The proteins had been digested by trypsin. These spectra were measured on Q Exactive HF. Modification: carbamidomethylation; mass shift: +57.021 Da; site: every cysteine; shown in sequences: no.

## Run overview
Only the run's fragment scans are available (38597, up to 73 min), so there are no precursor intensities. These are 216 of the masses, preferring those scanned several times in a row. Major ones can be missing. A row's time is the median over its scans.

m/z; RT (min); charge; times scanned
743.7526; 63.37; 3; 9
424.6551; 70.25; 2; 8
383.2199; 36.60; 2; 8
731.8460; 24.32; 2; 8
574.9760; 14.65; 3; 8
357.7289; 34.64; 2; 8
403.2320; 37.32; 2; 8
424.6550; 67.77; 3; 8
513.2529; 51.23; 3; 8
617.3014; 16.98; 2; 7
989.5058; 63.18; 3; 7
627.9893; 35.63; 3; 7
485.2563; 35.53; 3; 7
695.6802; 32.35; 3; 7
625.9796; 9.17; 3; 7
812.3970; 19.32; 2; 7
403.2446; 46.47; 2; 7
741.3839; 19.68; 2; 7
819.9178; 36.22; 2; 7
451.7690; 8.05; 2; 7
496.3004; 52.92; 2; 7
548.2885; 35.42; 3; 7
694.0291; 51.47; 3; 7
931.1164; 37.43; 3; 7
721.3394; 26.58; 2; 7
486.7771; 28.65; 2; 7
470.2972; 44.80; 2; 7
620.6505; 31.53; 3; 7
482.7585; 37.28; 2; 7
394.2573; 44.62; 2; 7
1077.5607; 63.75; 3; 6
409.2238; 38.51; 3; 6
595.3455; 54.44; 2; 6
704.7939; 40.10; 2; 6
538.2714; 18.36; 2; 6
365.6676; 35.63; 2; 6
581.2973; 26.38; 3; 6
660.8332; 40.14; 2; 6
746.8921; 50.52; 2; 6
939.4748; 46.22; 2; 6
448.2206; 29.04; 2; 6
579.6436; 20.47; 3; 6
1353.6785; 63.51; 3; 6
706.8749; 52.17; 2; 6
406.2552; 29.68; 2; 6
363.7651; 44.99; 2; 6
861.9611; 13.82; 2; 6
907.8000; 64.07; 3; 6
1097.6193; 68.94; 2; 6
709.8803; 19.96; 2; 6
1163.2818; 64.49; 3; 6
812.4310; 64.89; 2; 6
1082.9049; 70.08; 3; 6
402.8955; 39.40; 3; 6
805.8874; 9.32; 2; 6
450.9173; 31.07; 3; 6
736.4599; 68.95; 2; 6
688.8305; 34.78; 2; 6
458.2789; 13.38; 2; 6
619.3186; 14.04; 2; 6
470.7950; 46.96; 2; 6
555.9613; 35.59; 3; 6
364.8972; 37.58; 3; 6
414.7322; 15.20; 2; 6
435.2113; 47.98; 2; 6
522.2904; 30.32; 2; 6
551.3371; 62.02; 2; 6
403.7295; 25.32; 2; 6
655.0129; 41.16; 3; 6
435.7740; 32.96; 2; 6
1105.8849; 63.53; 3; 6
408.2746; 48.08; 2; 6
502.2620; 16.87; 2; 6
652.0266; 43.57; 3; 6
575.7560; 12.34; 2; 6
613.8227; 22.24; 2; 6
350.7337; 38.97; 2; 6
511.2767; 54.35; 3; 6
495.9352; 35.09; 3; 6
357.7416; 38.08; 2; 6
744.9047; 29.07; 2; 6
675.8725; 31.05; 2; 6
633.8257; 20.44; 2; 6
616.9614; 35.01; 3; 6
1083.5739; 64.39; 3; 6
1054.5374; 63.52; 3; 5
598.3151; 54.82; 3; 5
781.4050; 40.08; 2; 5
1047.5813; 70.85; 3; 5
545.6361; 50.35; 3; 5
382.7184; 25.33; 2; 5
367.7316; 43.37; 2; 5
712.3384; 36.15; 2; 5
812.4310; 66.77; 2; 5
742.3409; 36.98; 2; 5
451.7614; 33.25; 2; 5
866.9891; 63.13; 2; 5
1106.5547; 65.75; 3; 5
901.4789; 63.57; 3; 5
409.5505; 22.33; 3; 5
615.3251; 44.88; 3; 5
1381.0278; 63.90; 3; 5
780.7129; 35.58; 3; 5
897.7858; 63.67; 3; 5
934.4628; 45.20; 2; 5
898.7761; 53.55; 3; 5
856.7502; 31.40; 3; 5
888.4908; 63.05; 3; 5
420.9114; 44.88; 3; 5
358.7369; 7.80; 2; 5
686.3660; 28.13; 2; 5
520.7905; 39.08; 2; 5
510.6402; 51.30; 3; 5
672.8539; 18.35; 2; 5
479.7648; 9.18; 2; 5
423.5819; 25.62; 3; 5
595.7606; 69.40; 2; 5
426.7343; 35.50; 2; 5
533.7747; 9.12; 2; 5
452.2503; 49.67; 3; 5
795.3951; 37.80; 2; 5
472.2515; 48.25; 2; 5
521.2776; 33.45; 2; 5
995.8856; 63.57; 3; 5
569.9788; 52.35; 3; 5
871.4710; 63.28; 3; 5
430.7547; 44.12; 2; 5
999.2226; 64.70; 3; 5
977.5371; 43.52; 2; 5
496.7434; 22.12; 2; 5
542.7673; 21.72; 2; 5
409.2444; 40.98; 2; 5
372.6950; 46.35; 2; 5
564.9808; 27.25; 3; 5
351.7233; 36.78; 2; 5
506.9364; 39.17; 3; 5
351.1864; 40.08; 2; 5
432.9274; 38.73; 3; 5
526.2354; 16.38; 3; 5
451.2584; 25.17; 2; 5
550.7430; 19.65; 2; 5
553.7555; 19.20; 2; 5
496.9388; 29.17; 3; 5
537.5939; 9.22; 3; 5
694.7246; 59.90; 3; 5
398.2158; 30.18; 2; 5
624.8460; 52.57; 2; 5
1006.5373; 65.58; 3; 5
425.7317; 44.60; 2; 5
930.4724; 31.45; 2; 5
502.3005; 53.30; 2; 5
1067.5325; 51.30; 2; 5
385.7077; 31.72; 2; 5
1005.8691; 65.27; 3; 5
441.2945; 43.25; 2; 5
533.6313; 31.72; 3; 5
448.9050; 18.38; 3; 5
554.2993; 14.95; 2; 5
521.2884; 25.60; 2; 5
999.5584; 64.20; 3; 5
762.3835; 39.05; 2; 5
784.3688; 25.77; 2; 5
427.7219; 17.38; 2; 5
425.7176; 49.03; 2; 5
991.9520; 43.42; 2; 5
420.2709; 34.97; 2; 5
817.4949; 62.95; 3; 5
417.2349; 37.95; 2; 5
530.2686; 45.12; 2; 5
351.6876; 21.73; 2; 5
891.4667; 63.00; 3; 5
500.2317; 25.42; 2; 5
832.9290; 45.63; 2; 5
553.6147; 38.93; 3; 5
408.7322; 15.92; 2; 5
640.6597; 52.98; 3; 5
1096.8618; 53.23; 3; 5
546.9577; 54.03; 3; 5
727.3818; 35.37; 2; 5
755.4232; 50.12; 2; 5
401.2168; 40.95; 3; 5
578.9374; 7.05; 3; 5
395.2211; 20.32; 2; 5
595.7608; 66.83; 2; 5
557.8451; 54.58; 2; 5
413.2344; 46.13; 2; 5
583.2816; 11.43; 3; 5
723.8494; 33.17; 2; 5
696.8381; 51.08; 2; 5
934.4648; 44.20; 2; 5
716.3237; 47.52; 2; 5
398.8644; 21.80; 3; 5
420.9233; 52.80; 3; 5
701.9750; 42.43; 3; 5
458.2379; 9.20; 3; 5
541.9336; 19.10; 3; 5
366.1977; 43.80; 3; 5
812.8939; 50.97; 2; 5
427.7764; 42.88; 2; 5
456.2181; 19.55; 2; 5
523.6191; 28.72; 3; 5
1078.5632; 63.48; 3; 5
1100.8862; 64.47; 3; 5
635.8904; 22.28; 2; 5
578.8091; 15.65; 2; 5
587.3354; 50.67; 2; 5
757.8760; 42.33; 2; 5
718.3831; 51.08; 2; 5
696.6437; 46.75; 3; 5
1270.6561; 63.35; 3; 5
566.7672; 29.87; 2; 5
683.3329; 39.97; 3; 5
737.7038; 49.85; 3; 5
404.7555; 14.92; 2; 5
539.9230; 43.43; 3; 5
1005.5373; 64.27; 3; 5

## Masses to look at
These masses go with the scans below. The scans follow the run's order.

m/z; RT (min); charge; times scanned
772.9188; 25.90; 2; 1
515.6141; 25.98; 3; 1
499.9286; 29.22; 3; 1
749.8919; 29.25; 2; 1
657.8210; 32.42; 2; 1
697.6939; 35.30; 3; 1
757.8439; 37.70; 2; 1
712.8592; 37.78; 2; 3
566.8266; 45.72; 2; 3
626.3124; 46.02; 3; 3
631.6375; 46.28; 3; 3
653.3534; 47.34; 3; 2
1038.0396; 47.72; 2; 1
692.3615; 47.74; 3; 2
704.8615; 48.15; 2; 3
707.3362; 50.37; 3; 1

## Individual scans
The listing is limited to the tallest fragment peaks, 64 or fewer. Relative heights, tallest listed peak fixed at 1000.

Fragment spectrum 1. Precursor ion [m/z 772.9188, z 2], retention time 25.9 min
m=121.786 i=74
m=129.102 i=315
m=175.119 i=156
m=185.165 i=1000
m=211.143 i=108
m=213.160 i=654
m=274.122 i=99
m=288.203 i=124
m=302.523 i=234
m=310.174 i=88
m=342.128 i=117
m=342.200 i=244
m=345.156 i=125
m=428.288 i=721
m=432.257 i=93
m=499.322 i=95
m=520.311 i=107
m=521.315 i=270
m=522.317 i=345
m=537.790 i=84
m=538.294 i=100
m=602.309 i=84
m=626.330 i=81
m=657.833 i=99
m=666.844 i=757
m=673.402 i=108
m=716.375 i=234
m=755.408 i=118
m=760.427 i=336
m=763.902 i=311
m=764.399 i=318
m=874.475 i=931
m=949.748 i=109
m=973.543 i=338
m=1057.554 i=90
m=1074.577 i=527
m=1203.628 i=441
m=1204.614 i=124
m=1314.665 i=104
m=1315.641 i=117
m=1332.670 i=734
Identified fragments: 432.257 (y3 +REK), 673.402 (y5 +QL), 760.427 (y6 +S), 874.475 (y7 +N), 973.543 (y8 +V), 1074.577 (y9 +T), 537.790 (y9(2+)), 1203.628 (y10 +E), 602.309 (y10(2+)), 1332.670 (y11 +E), 666.844 (y11(2+)), 716.375 (y12(2+) +V), 213.160 (b2 +LV), 342.200 (b3 +E), 129.102 (y1-H2O), 1057.554 (y9-NH3), 1314.665 (y11-H2O), 1315.641 (y11-NH3), 657.833 (y11-H2O(2+)), 626.330 (b11-H2O(2+)), 185.165 (a2), 763.902 (prec-H2O(2+)), 764.399 (prec-NH3(2+)), 538.294 (y9(2+) M+1)
Candidates, best first:
1) LVEETVNSQLREK | 99%

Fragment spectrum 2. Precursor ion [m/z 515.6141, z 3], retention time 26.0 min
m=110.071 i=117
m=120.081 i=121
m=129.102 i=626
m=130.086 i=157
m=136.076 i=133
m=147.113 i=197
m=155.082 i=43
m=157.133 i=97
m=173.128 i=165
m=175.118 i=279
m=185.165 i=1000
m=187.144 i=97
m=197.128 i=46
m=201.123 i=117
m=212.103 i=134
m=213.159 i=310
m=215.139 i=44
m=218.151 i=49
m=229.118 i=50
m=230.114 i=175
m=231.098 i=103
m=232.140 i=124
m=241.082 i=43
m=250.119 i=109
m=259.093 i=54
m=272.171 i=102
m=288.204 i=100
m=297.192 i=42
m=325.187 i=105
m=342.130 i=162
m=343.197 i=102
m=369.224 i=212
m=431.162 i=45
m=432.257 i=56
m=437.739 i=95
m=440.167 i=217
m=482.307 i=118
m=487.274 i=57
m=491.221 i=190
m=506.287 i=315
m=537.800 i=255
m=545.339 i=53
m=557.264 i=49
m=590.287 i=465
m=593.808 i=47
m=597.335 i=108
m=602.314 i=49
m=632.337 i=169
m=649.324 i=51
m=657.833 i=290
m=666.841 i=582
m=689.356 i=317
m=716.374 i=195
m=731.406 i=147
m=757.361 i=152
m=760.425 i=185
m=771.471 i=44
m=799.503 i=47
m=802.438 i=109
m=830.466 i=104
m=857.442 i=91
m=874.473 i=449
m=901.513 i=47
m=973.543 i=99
Same neutral mass as scan 1, in a different charge state and at about the same time. Recurring here: scan 1's y3, y6, y7, y8, y9(2+), y10(2+), y11(2+) and y12(2+).
Identified fragments: 147.113 (y1 +K), 432.257 (y3 +RE), 545.339 (y4 +L), 760.425 (y6 +SQ), 874.473 (y7 +N), 437.739 (y7(2+)), 973.543 (y8 +V), 487.274 (y8(2+)), 537.800 (y9(2+) +T), 602.314 (y10(2+) +E), 666.841 (y11(2+) +E), 716.374 (y12(2+) +V), 213.159 (b2 +LV), 129.102 (y1-H2O), 130.086 (y1-NH3), 857.442 (y7-NH3), 593.808 (y10-NH3(2+)), 657.833 (y11-H2O(2+)), 185.165 (a2), 173.128 (int. TV-CO), 201.123 (int. TV), 229.118 (int. VE), 231.098 (int. ET), 241.082 (int. EE-H2O), 259.093 (int. EE)
Candidates, best first:
1) LVEETVNSQLREK | 99%
Probable co-eluting peptide: GATLVVSGDGR, charge 2, m/z 516.28; its peaks: 175.118 (y1), 230.114 (b3), 232.140 (y2), 343.197 (b4), 491.221 (y5), 590.287 (y6), 689.356 (y7), 802.438 (y8)

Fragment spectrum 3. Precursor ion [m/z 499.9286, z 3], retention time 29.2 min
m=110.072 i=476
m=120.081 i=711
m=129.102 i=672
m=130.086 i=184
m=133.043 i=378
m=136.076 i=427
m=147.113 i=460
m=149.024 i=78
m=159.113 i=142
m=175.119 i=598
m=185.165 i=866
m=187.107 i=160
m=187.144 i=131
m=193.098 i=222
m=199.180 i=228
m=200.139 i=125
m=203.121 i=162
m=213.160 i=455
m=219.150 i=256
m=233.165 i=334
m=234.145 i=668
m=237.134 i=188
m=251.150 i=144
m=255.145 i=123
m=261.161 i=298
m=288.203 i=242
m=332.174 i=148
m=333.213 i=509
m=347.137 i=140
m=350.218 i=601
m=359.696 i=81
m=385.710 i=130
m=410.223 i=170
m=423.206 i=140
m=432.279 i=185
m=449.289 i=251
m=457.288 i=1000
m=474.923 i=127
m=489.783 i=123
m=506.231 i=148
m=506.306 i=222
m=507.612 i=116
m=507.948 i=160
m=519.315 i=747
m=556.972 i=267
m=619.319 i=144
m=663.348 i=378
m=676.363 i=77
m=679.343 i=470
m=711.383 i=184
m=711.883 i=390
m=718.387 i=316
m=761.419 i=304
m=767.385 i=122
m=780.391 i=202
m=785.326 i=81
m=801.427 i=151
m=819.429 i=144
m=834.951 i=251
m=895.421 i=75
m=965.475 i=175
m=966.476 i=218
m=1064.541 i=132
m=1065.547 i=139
Identified fragments: 147.113 (y1 +K), 234.145 (y2 +S), 333.213 (y3 +V), 432.279 (y4 +V), 519.315 (y5 +S), 679.343 (y6 +C), 780.391 (y7 +T), 895.421 (y8 +D), 213.160 (b2 +VL), 350.218 (b3 +H), 449.289 (b4 +V), 506.306 (b5 +G), 718.387 (b7 +PD), 359.696 (b7(2+)), 819.429 (b8 +T), 410.223 (b8(2+)), 129.102 (y1-H2O), 130.086 (y1-NH3), 801.427 (b8-H2O), 185.165 (a2), 159.113 (int. SV-CO), 187.107 (int. SV), 237.134 (int. HV), 251.150 (int. LH), 347.137 (int. CSV), 110.072 (imm(H)), 133.043 (imm(C(cam)))
Candidates, best first:
1) VLHVGPDTCSVVSK | 99%

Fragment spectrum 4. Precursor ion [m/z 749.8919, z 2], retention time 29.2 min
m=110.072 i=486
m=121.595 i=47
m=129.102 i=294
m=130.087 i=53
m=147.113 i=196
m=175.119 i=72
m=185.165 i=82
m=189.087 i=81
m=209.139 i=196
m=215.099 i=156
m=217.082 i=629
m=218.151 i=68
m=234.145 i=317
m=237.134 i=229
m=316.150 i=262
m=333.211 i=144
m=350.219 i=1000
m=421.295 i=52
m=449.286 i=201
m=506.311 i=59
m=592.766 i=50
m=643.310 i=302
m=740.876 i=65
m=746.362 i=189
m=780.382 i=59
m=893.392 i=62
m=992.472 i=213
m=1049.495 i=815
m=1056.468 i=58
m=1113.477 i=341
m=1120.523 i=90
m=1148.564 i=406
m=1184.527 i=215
Identified fragments: 147.113 (y1 +K), 234.145 (y2 +S), 333.211 (y3 +V), 780.382 (y7), 992.472 (y9 +PD), 1049.495 (y10 +G), 1148.564 (y11 +V), 643.310 (y12(2+) +H), 350.219 (b3 +VLH), 449.286 (b4 +V), 506.311 (b5 +G), 129.102 (y1-H2O), 130.087 (y1-NH3), 185.165 (a2), 421.295 (a4), 740.876 (prec-NH3(2+)), 189.087 (int. DT-CO), 209.139 (int. HV-CO), 217.082 (int. DT), 237.134 (int. HV), 110.072 (imm(H))
Candidates, best first:
1) VLHVGPDTCSVVSK selected as M+1 | 99%

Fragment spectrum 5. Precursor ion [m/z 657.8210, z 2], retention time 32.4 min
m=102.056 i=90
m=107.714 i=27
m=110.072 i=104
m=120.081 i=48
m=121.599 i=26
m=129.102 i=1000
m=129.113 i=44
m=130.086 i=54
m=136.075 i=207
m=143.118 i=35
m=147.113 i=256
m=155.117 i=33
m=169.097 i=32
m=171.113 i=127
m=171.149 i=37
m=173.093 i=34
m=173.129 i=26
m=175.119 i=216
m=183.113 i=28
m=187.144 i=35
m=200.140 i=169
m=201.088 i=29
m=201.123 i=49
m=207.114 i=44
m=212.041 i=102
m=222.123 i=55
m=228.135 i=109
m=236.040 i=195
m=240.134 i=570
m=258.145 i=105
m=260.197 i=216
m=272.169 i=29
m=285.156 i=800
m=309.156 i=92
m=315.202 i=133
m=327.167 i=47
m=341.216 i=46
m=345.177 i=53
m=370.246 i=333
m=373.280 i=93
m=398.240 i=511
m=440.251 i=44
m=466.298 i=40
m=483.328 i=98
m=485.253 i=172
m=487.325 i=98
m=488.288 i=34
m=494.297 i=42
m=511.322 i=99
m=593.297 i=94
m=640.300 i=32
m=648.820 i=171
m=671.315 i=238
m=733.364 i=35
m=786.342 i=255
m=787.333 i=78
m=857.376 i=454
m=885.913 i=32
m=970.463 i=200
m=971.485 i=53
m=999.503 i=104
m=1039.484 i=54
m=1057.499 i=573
Identified fragments: 175.119 (y1 +R), 485.253 (y3 +FY), 671.315 (y5 +AD), 786.342 (y6 +D), 857.376 (y7 +A), 970.463 (y8 +L), 1057.499 (y9 +S), 593.297 (y10(2+) +K), 258.145 (b2 +EK), 345.177 (b3 +S), 1039.484 (y9-H2O), 240.134 (b2-H2O), 327.167 (b3-H2O), 440.251 (b4-H2O), 102.056 (a1), 648.820 (prec-H2O(2+)), 120.081 (imm(F)), 129.113 (imm(R)), 136.075 (imm(Y))
Candidates, best first:
1) EKSLADADFYR | 99%

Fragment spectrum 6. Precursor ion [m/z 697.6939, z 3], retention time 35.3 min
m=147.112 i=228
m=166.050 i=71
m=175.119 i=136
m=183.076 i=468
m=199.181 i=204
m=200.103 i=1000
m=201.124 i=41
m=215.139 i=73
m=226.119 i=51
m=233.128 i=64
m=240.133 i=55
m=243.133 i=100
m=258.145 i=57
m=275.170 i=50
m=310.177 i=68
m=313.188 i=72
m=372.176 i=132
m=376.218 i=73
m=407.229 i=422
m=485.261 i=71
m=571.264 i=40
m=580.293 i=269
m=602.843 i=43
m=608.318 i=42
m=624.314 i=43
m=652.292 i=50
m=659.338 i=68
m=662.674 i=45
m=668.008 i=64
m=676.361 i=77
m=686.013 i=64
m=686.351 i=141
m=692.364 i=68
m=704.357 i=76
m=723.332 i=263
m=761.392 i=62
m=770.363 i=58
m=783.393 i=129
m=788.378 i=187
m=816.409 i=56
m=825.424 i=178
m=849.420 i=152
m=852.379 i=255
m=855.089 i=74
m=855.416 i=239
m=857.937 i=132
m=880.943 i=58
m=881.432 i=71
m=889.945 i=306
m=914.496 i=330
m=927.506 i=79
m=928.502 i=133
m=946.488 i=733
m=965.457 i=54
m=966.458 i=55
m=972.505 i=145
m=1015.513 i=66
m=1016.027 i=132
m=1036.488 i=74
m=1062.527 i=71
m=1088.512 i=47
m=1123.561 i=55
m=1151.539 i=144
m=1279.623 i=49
Identified fragments: 147.112 (y1 +K), 275.170 (y2 +Q), 376.218 (y3 +T), 652.292 (y5 +M(ox)E), 723.332 (y6 +A), 852.379 (y7 +E), 965.457 (y8 +L), 1036.488 (y9 +A), 1151.539 (y10 +D), 1279.623 (y11 +K), 704.357 (y12(2+) +K), 825.424 (y14(2+) +EL), 889.945 (y15(2+) +E), 946.488 (y16(2+) +L), 200.103 (b2 +AQ), 313.188 (b3 +L), 571.264 (b5 +EE), 258.145 (y2-NH3), 659.338 (y6-CH4SO), 788.378 (y7-CH4SO), 816.409 (y14-H2O(2+)), 880.943 (y15-H2O(2+)), 881.432 (y15-NH3(2+)), 183.076 (b2-NH3), 676.361 (b12-NH3(2+)), 849.420 (b15-H2O(2+)), 215.139 (int. LE-CO), 243.133 (int. LE), 372.176 (int. LEE), 485.261 (int. LEEL), 966.458 (y8 M+1)
Candidates, best first:
1) AQLEELKKDALEAM(ox)ETQK | 99%

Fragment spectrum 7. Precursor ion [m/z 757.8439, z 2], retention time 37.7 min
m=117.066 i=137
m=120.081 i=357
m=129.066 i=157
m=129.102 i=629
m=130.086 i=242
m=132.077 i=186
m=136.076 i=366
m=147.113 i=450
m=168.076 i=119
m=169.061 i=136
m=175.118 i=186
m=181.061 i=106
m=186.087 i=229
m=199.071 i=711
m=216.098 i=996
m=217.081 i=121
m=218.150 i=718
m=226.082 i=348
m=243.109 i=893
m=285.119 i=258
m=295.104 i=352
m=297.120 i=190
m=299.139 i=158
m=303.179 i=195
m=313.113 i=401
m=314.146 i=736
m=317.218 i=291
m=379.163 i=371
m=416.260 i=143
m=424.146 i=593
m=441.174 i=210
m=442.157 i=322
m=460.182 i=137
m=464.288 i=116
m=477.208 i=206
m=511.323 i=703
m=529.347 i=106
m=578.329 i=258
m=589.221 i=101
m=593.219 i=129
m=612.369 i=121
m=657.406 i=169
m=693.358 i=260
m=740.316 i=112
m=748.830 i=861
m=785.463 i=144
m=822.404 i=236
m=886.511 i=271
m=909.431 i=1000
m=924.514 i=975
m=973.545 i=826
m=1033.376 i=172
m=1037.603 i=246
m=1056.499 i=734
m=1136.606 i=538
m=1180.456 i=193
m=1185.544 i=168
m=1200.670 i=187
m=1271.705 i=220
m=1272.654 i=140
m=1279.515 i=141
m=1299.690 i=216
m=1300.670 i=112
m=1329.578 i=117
Identified fragments: 147.113 (y1 +K), 218.150 (y2 +A), 317.218 (y3 +V), 464.288 (y4 +F), 578.329 (y5 +N), 693.358 (y6 +D), 822.404 (y7 +E), 909.431 (y8 +S), 1056.499 (y9 +F), 1185.544 (y10 +E), 186.087 (b2 +QG), 243.109 (b3 +G), 129.102 (y1-H2O), 130.086 (y1-NH3), 168.076 (b2-H2O), 169.061 (b2-NH3), 226.082 (b3-NH3), 313.113 (b4-NH3), 441.174 (b5-H2O), 442.157 (b5-NH3), 589.221 (b6-NH3), 1180.456 (b11-H2O), 1279.515 (b12-H2O), 748.830 (prec-H2O(2+)), 199.071 (int. SE-H2O), 217.081 (int. SE), 120.081 (imm(F))
Candidates, best first:
1) QGGSEFSEDNFVAK | 99%

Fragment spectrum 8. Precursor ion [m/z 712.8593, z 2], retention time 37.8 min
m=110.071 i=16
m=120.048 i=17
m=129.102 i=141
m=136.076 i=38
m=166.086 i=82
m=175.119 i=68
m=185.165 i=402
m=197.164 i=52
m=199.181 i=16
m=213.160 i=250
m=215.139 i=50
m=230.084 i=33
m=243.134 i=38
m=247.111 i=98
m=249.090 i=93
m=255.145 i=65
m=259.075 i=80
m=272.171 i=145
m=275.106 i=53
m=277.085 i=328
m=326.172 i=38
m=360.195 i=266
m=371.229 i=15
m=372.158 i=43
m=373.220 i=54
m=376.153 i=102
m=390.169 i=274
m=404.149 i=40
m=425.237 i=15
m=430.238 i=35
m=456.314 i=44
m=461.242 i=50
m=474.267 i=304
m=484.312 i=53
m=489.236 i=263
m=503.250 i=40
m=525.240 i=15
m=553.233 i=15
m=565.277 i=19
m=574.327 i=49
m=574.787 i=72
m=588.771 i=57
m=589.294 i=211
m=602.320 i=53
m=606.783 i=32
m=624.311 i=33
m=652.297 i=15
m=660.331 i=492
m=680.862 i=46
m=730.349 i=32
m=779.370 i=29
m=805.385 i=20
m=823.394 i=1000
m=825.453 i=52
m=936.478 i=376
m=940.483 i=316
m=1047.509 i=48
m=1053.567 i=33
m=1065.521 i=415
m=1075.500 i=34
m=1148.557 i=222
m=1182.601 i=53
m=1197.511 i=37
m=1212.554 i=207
Identified fragments: 175.119 (y1 +R), 272.171 (y2 +P), 373.220 (y3 +T), 474.267 (y4 +T), 589.294 (y5 +D), 660.331 (y6 +A), 823.394 (y7 +Y), 936.478 (y8 +L), 1065.521 (y9 +E), 1212.554 (y10 +M(ox)), 606.783 (y10(2+)), 213.160 (b2 +IV), 360.195 (b3 +M(ox)), 489.236 (b4 +E), 602.320 (b5 +L), 255.145 (y2-NH3), 805.385 (y7-H2O), 1047.509 (y9-H2O), 1148.557 (y10-CH4SO), 425.237 (b4-CH4SO), 185.165 (a2), 461.242 (a4), 574.327 (a5), 680.862 (prec-CH4SO(2+)), 215.139 (int. EL-CO), 243.134 (int. EL), 247.111 (int. VM(ox)), 249.090 (int. M(ox)E-CO), 259.075 (int. M(ox)E-H2O), 277.085 (int. M(ox)E), 372.158 (int. M(ox)EL-H2O), 376.153 (int. VM(ox)E), 390.169 (int. M(ox)EL), 553.233 (int. M(ox)ELY), 136.076 (imm(Y))
Candidates, best first:
1) IVM(ox)ELYADTTPR | 99%

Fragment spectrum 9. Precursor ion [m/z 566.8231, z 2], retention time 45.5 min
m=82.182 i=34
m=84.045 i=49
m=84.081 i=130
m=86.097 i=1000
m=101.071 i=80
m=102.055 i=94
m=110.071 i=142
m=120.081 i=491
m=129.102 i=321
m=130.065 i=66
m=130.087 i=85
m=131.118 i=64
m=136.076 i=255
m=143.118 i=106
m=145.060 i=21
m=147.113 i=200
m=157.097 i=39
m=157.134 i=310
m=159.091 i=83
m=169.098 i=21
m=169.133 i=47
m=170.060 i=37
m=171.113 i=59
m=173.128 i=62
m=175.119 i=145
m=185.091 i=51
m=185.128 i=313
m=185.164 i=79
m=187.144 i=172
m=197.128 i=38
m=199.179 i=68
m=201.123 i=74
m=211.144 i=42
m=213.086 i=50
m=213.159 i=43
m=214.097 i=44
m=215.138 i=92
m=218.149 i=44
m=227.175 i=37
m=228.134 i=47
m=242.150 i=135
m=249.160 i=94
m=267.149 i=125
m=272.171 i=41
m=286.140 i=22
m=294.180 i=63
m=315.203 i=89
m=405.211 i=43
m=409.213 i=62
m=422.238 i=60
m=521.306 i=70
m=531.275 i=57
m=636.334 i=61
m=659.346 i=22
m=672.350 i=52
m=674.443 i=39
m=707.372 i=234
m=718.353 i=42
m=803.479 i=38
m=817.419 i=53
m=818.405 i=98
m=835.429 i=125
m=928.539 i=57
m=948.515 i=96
Identified fragments: 147.113 (y1 +K), 294.180 (y2 +F), 422.238 (y3 +Q), 521.306 (y4 +V), 636.334 (y5 +D), 707.372 (y6 +A), 835.429 (y7 +Q), 948.515 (y8 +L), 185.128 (b2 +AL), 129.102 (y1-H2O), 130.087 (y1-NH3), 405.211 (y3-NH3), 817.419 (y7-H2O), 818.405 (y7-NH3), 409.213 (y7-H2O(2+)), 157.134 (a2), 199.179 (int. LL-CO), 227.175 (int. LL), 228.134 (int. VQ), 242.150 (int. LQ), 286.140 (int. ADV), 84.045 (imm(Q-NH3)), 84.081 (imm(K-NH3)), 86.097 (imm(L/I)), 101.071 (imm(Q)), 120.081 (imm(F))
Candidates, best first:
1) ALLQADVQFK | 99%

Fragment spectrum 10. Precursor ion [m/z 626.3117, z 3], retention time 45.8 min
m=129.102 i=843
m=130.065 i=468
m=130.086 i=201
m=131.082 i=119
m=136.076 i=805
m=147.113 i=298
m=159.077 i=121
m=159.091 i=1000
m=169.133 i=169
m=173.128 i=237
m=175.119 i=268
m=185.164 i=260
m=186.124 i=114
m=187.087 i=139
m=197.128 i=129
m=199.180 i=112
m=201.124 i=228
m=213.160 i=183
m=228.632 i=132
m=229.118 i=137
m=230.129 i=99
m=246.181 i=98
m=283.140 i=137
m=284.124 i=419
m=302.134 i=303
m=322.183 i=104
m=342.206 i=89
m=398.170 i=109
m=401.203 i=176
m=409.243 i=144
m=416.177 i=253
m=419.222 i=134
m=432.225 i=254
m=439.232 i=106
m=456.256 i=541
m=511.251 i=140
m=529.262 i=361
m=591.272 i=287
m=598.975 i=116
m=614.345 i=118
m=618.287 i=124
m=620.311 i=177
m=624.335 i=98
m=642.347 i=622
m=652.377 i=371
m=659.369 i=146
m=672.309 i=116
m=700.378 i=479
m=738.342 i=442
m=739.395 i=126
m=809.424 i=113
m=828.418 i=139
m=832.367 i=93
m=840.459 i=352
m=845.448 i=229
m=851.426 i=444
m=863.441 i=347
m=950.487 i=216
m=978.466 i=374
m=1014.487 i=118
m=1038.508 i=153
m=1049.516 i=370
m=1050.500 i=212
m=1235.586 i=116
Identified fragments: 147.113 (y1 +K), 246.181 (y2 +V), 409.243 (y3 +Y), 322.183 (y5(2+) +PH), 700.378 (y6 +G), 863.441 (y7 +Y), 432.225 (y7(2+)), 978.466 (y8 +D), 1235.586 (y10 +WA), 416.177 (b4), 529.262 (b5 +L), 642.347 (b6 +I), 828.418 (b7 +W), 1014.487 (b9 +AD), 129.102 (y1-H2O), 130.086 (y1-NH3), 283.140 (b3-H2O), 284.124 (b3-NH3), 398.170 (b4-H2O), 511.251 (b5-H2O), 624.335 (b6-H2O), 620.311 (prec-H2O(3+)), 186.124 (int. GK), 201.124 (int. DL-CO), 229.118 (int. DL), 136.076 (imm(Y)), 159.091 (imm(W))
Candidates, best first:
1) DGKDLIWADYGPHYVK | 99%

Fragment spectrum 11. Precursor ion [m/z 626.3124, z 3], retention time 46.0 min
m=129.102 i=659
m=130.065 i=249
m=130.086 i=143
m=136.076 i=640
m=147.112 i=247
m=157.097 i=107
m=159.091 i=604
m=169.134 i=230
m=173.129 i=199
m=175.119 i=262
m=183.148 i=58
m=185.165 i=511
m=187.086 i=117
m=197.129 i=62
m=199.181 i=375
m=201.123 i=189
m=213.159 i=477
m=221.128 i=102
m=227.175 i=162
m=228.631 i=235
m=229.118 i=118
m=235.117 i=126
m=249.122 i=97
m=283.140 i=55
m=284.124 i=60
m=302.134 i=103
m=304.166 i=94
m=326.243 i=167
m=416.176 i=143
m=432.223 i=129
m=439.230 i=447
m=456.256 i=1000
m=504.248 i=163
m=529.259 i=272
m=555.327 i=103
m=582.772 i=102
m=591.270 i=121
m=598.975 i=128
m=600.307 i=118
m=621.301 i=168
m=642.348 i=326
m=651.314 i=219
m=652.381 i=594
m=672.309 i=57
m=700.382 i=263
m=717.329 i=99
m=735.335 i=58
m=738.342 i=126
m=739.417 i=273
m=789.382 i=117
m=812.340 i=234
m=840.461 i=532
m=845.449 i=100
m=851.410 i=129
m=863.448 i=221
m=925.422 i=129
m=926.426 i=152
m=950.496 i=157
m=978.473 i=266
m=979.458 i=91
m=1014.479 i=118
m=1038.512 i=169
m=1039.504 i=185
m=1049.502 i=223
The same precursor as scan 10 and at about the same time. Shared peaks include scan 10's b5, b6, b9, y1, y6, y7, y7(2+) and y8.
Identified fragments: 147.112 (y1 +K), 700.382 (y6), 863.448 (y7 +Y), 432.223 (y7(2+)), 978.473 (y8 +D), 1049.502 (y9 +A), 416.176 (b4), 529.259 (b5 +L), 642.348 (b6 +I), 1014.479 (b9 +WAD), 129.102 (y1-H2O), 130.086 (y1-NH3), 283.140 (b3-H2O), 284.124 (b3-NH3), 136.076 (imm(Y)), 159.091 (imm(W))
Candidates, best first:
1) DGKDLIWADYGPHYVK | 99%

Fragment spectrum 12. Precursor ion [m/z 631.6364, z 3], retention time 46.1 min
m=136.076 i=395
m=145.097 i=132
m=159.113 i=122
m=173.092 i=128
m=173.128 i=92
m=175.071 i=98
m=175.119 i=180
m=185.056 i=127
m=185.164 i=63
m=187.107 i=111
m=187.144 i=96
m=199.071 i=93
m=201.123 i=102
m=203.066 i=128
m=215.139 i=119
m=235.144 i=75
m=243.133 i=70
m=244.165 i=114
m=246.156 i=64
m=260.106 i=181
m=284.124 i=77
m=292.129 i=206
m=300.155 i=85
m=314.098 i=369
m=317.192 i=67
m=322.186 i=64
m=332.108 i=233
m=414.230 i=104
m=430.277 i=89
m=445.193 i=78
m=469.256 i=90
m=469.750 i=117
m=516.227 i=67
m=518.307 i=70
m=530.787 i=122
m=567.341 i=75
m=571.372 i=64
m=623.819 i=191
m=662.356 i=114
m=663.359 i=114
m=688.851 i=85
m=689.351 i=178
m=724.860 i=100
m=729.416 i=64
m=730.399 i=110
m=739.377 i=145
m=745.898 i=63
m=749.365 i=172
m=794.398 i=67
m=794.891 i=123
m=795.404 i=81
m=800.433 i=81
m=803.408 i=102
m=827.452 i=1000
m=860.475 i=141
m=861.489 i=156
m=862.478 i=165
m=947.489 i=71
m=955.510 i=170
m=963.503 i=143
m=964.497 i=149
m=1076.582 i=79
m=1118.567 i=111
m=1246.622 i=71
Identified fragments: 175.119 (y1 +R), 246.156 (y2 +A), 317.192 (y3 +A), 430.277 (y4 +L), 730.399 (y6 +FH(ox)), 827.452 (y7 +P), 414.230 (y7(2+)), 955.510 (y8 +Q), 1118.567 (y9 +Y), 1246.622 (y11 +GA), 623.819 (y11(2+)), 724.860 (y13(2+) +AM), 203.066 (b2 +DS), 332.108 (b3 +E), 445.193 (b4 +I), 516.227 (b5 +A), 469.750 (y8-NH3(2+)), 185.056 (b2-H2O), 314.098 (b3-H2O), 175.071 (a2), 215.139 (int. EI-CO), 243.133 (int. EI), 260.106 (int. AMG), 292.129 (int. YQ), 136.076 (imm(Y))
Candidates, best first:
1) DSEIAMGAYQPFH(ox)LAAR | 85%
2) DSEIAMGAYQP(ox)FHLAAR | 15%

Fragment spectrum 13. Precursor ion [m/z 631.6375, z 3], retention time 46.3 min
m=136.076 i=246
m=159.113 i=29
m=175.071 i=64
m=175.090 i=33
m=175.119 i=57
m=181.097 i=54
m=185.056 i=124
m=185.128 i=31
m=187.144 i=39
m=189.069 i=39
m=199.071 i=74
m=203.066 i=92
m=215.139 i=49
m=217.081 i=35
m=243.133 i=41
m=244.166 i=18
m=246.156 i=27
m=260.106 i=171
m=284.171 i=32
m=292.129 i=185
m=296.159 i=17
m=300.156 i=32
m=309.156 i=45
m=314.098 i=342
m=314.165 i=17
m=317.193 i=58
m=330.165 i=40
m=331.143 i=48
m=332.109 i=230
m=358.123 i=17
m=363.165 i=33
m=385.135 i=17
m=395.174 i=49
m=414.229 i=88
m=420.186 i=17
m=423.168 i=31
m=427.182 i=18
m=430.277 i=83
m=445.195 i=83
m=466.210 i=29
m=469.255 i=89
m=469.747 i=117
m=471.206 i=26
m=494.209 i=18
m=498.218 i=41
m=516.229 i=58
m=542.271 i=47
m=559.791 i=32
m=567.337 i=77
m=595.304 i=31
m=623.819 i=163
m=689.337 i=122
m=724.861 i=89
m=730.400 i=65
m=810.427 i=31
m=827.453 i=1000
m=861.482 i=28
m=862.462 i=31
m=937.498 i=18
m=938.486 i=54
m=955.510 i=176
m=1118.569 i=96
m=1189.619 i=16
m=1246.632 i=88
Same precursor as scan 12 and at about the same time. A modification may sit on another residue here, which would move the fragments between the two sites. The peaks in common include that scan's y4, y7, y7(2+), y8, y9, y11, y11(2+) and y13(2+).
Identified fragments: 175.119 (y1 +R), 246.156 (y2 +A), 317.193 (y3 +A), 430.277 (y4 +L), 567.337 (y5 +H), 284.171 (y5(2+)), 827.453 (y7 +P(ox)F), 414.229 (y7(2+)), 955.510 (y8 +Q), 1118.569 (y9 +Y), 559.791 (y9(2+)), 1189.619 (y10 +A), 595.304 (y10(2+)), 1246.632 (y11 +G), 623.819 (y11(2+)), 689.337 (y12(2+) +M), 724.861 (y13(2+) +A), 203.066 (b2 +DS), 332.109 (b3 +E), 445.195 (b4 +I), 516.229 (b5 +A), 810.427 (y7-NH3), 938.486 (y8-NH3), 469.747 (y8-NH3(2+)), 185.056 (b2-H2O), 314.098 (b3-H2O), 427.182 (b4-H2O), 498.218 (b5-H2O), 175.071 (a2), 185.128 (int. IA), 189.069 (int. MG), 199.071 (int. SE-H2O), 215.139 (int. EI-CO), 217.081 (int. SE), 243.133 (int. EI), 260.106 (int. AMG), 292.129 (int. YQ), 330.165 (int. SEI), 331.143 (int. AMGA), 363.165 (int. AYQ), 420.186 (int. GAYQ), 423.168 (int. MGAY), 469.255 (int. FHLA), 136.076 (imm(Y))
Candidates, best first:
1) DSEIAMGAYQP(ox)FHLAAR | 85%
2) DSEIAMGAYQPFH(ox)LAAR | 15%

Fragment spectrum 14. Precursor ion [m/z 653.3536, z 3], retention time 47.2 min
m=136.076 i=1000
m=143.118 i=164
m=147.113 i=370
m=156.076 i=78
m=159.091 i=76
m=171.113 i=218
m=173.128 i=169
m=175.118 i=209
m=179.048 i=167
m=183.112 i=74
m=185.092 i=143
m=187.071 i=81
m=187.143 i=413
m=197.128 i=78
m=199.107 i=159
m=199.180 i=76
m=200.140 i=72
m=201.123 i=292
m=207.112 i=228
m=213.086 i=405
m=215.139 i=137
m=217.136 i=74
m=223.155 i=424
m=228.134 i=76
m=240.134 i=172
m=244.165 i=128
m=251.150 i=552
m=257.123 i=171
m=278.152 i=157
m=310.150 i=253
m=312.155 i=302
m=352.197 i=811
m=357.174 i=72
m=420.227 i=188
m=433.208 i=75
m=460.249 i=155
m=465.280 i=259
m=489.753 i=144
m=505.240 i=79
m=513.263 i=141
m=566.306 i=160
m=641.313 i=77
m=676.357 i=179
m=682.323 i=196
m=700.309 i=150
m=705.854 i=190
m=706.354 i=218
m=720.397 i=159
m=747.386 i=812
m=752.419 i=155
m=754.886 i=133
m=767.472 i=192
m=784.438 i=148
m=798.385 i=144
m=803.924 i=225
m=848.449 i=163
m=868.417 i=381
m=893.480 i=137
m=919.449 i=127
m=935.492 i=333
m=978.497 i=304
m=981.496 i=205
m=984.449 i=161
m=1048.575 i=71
Identified fragments: 147.113 (y1 +K), 278.152 (y2 +M), 420.227 (y4 +AA), 682.323 (y6 +FD), 868.417 (y8 +SV), 981.496 (y9 +L), 747.386 (y14(2+)), 803.924 (y15(2+) +I), 215.139 (b2 +TI), 352.197 (b3 +H), 465.280 (b4 +I), 720.397 (b7 +PTG), 197.128 (b2-H2O), 187.143 (a2), 433.208 (int. VFDA), 513.263 (int. PTGEK)
Candidates, best first:
1) TIHIPTGEKLSVFDAAMK | 99%

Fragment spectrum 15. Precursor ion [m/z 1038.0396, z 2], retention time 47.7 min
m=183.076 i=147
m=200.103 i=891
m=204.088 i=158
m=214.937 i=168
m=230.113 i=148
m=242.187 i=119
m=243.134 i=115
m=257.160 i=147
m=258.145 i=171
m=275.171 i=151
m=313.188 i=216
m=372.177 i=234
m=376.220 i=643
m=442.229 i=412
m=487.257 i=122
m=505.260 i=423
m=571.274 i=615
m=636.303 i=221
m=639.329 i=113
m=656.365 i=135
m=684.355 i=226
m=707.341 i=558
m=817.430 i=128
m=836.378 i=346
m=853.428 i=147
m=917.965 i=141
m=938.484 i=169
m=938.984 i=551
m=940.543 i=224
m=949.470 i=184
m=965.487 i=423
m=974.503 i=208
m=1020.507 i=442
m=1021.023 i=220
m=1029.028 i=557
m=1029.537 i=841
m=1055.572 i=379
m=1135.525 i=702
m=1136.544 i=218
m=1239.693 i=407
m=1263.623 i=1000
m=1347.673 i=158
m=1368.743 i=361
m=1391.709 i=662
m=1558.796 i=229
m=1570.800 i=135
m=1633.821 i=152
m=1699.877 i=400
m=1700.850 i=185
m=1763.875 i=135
Relative to scan 6, the neutral mass is about 16.00 Da lighter. Shared peaks include scan 6's b2, b3, b5, y2 and y3. Moved by the same mass: that scan's y5 to 636.303, y6 to 707.341, y7 to 836.378, y8 to 949.470, y9 to 1020.507.
Identified fragments: 275.171 (y2 +QK), 376.220 (y3 +T), 505.260 (y4 +E), 636.303 (y5 +M), 707.341 (y6 +A), 836.378 (y7 +E), 949.470 (y8 +L), 1020.507 (y9 +A), 1135.525 (y10 +D), 1263.623 (y11 +K), 1391.709 (y12 +K), 1633.821 (y14 +EL), 817.430 (y14(2+)), 938.484 (y16(2+) +LE), 200.103 (b2 +AQ), 313.188 (b3 +L), 442.229 (b4 +E), 571.274 (b5 +E), 684.355 (b6 +L), 940.543 (b8 +KK), 1055.572 (b9 +D), 1239.693 (b11 +AL), 1368.743 (b12 +E), 1570.800 (b14 +AM), 1699.877 (b15 +E), 257.160 (y2-H2O), 258.145 (y2-NH3), 487.257 (y4-H2O), 183.076 (b2-NH3), 656.365 (a6), 1029.028 (prec-H2O(2+)), 1029.537 (prec-NH3(2+)), 230.113 (int. TQ), 242.187 (int. LK), 243.134 (int. LE), 372.177 (int. LEE)
Candidates, best first:
1) AQLEELKKDALEAMETQK | 99%

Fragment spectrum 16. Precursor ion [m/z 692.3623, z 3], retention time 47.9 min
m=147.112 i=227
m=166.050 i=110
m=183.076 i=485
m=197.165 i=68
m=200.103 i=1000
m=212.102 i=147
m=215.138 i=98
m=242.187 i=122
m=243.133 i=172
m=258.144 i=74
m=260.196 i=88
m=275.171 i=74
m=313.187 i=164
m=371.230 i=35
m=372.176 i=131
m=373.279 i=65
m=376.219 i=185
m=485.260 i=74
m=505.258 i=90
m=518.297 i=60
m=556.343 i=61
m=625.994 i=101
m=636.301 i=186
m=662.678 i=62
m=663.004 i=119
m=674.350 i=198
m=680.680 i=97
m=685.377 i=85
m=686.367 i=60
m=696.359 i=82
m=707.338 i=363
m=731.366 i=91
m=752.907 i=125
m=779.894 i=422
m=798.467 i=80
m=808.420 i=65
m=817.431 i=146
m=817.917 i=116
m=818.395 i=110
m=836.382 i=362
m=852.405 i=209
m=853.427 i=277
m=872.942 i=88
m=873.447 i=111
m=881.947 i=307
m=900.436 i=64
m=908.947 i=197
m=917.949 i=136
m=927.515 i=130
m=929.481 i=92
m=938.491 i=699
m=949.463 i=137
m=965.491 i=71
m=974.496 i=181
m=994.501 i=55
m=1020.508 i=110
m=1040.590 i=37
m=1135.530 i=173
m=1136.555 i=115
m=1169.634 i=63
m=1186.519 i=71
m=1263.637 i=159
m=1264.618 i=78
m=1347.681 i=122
Same neutral mass as scan 15, at another charge and at about the same time. Shared peaks include scan 15's y6, y7, y8, y9, y10, y11, y14(2+) and y16(2+).
Identified fragments: 147.112 (y1 +K), 275.171 (y2 +Q), 376.219 (y3 +T), 505.258 (y4 +E), 636.301 (y5 +M), 707.338 (y6 +A), 836.382 (y7 +E), 949.463 (y8 +L), 1020.508 (y9 +A), 1135.530 (y10 +D), 1263.637 (y11 +K), 696.359 (y12(2+) +K), 752.907 (y13(2+) +L), 817.431 (y14(2+) +E), 881.947 (y15(2+) +E), 938.491 (y16(2+) +L), 625.994 (y16(3+)), 200.103 (b2 +AQ), 313.187 (b3 +L), 258.144 (y2-NH3), 808.420 (y14-H2O(2+)), 872.942 (y15-H2O(2+)), 929.481 (y16-H2O(2+)), 183.076 (b2-NH3), 215.138 (int. LE-CO), 243.133 (int. LE), 372.176 (int. LEE), 485.260 (int. LEEL), 873.447 (y15-H2O(2+) M+1)
Candidates, best first:
1) AQLEELKKDALEAMETQK | 99%
Probable co-eluting peptide: KIEFPNPNEESRFDILK, charge 3, m/z 692.70; its peaks: 242.187 (b2), 260.196 (y2), 371.230 (b3), 373.279 (y3), 518.297 (b4), 1347.681 (y11)

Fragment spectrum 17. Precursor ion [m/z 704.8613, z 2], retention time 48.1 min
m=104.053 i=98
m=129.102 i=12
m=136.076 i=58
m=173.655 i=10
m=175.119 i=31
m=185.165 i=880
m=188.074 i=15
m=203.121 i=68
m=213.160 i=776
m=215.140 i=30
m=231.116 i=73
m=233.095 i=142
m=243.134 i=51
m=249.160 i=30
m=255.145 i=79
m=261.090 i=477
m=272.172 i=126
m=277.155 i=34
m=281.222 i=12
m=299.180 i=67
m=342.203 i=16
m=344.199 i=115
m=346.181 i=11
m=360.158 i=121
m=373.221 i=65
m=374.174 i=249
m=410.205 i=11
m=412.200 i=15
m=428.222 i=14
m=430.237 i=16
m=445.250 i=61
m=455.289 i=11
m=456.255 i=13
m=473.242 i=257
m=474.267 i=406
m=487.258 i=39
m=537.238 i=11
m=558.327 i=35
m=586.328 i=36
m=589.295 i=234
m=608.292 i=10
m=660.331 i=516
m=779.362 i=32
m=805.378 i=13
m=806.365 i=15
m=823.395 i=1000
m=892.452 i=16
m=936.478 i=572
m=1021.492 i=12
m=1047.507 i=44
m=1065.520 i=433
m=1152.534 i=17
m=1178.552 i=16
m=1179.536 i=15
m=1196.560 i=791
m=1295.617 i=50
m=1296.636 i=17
Relative to scan 8, this peptide measures about 16.00 Da lighter. The peaks in common include scan 8's y2, y3, y4, y5, y6, y7, y8 and y9. Moved by the same mass: scan 8's b3 to 344.199, b4 to 473.242, b5 to 586.328, y10 to 1196.560.
Identified fragments: 175.119 (y1 +R), 272.172 (y2 +P), 373.221 (y3 +T), 474.267 (y4 +T), 589.295 (y5 +D), 660.331 (y6 +A), 823.395 (y7 +Y), 412.200 (y7(2+)), 936.478 (y8 +L), 1065.520 (y9 +E), 1196.560 (y10 +M), 213.160 (b2 +IV), 344.199 (b3 +M), 473.242 (b4 +E), 586.328 (b5 +L), 255.145 (y2-NH3), 456.255 (y4-H2O), 805.378 (y7-H2O), 806.365 (y7-NH3), 1047.507 (y9-H2O), 1178.552 (y10-H2O), 1179.536 (y10-NH3), 185.165 (a2), 445.250 (a4), 558.327 (a5), 203.121 (int. VM-CO), 215.140 (int. EL-CO), 231.116 (int. VM), 233.095 (int. ME-CO), 243.134 (int. EL), 249.160 (int. LY-CO), 261.090 (int. ME), 277.155 (int. LY), 360.158 (int. VME), 374.174 (int. MEL), 537.238 (int. MELY), 104.053 (imm(M)), 136.076 (imm(Y))
Candidates, best first:
1) IVMELYADTTPR | 99%

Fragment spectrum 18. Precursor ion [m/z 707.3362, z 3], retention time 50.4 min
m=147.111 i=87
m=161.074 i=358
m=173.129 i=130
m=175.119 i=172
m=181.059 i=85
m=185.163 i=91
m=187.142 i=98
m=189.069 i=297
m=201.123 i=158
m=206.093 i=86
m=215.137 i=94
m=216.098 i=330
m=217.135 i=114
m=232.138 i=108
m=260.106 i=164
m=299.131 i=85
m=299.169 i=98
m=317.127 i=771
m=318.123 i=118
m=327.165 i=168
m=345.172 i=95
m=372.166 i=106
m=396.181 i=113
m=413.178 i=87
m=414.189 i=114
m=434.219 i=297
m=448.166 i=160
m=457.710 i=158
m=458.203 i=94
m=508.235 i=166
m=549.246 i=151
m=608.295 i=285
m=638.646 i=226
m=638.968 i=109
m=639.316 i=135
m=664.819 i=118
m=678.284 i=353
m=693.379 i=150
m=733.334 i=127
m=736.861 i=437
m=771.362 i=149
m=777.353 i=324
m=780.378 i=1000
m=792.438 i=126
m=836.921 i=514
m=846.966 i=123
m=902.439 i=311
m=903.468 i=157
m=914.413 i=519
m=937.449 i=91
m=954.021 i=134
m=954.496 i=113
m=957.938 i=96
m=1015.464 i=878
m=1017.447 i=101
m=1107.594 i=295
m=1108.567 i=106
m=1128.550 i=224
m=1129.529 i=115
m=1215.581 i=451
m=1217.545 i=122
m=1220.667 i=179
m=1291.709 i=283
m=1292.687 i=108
Identified fragments: 175.119 (y1 +R), 434.219 (y3 +VC), 549.246 (y4 +D), 678.284 (y5 +E), 777.353 (y6 +V), 914.413 (y7 +H), 457.710 (y7(2+)), 1015.464 (y8 +T), 508.235 (y8(2+)), 1128.550 (y9 +I), 1215.581 (y10 +S), 608.295 (y10(2+)), 736.861 (y13(2+) +GSI), 780.378 (y14(2+) +S), 836.921 (y15(2+) +L), 902.439 (y16(2+) +M), 189.069 (b2 +GM), 317.127 (b3 +Q), 448.166 (b4 +M), 318.123 (y2-NH3), 161.074 (a2), 173.129 (int. LS-CO), 187.142 (int. IT-CO), 201.123 (int. LS), 215.137 (int. IT), 260.106 (int. MQ)
Candidates, best first:
1) GMQMLSGSISITHVEDVCR | 99%

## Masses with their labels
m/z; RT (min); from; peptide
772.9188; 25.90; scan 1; LVEETVNSQLREK
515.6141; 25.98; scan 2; LVEETVNSQLREK
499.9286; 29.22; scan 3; VLHVGPDTCSVVSK
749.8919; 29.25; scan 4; VLHVGPDTCSVVSK selected as M+1
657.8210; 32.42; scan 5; EKSLADADFYR
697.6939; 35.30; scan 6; AQLEELKKDALEAM(ox)ETQK
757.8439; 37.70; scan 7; QGGSEFSEDNFVAK
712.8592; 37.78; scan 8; IVM(ox)ELYADTTPR
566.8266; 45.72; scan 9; ALLQADVQFK
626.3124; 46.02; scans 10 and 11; DGKDLIWADYGPHYVK
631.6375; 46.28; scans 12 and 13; DSEIAMGAYQP(ox)FHLAAR (site uncertain)
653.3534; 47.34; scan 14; TIHIPTGEKLSVFDAAMK
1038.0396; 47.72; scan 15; AQLEELKKDALEAMETQK
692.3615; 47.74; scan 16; AQLEELKKDALEAMETQK
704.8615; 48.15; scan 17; IVMELYADTTPR
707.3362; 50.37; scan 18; GMQMLSGSISITHVEDVCR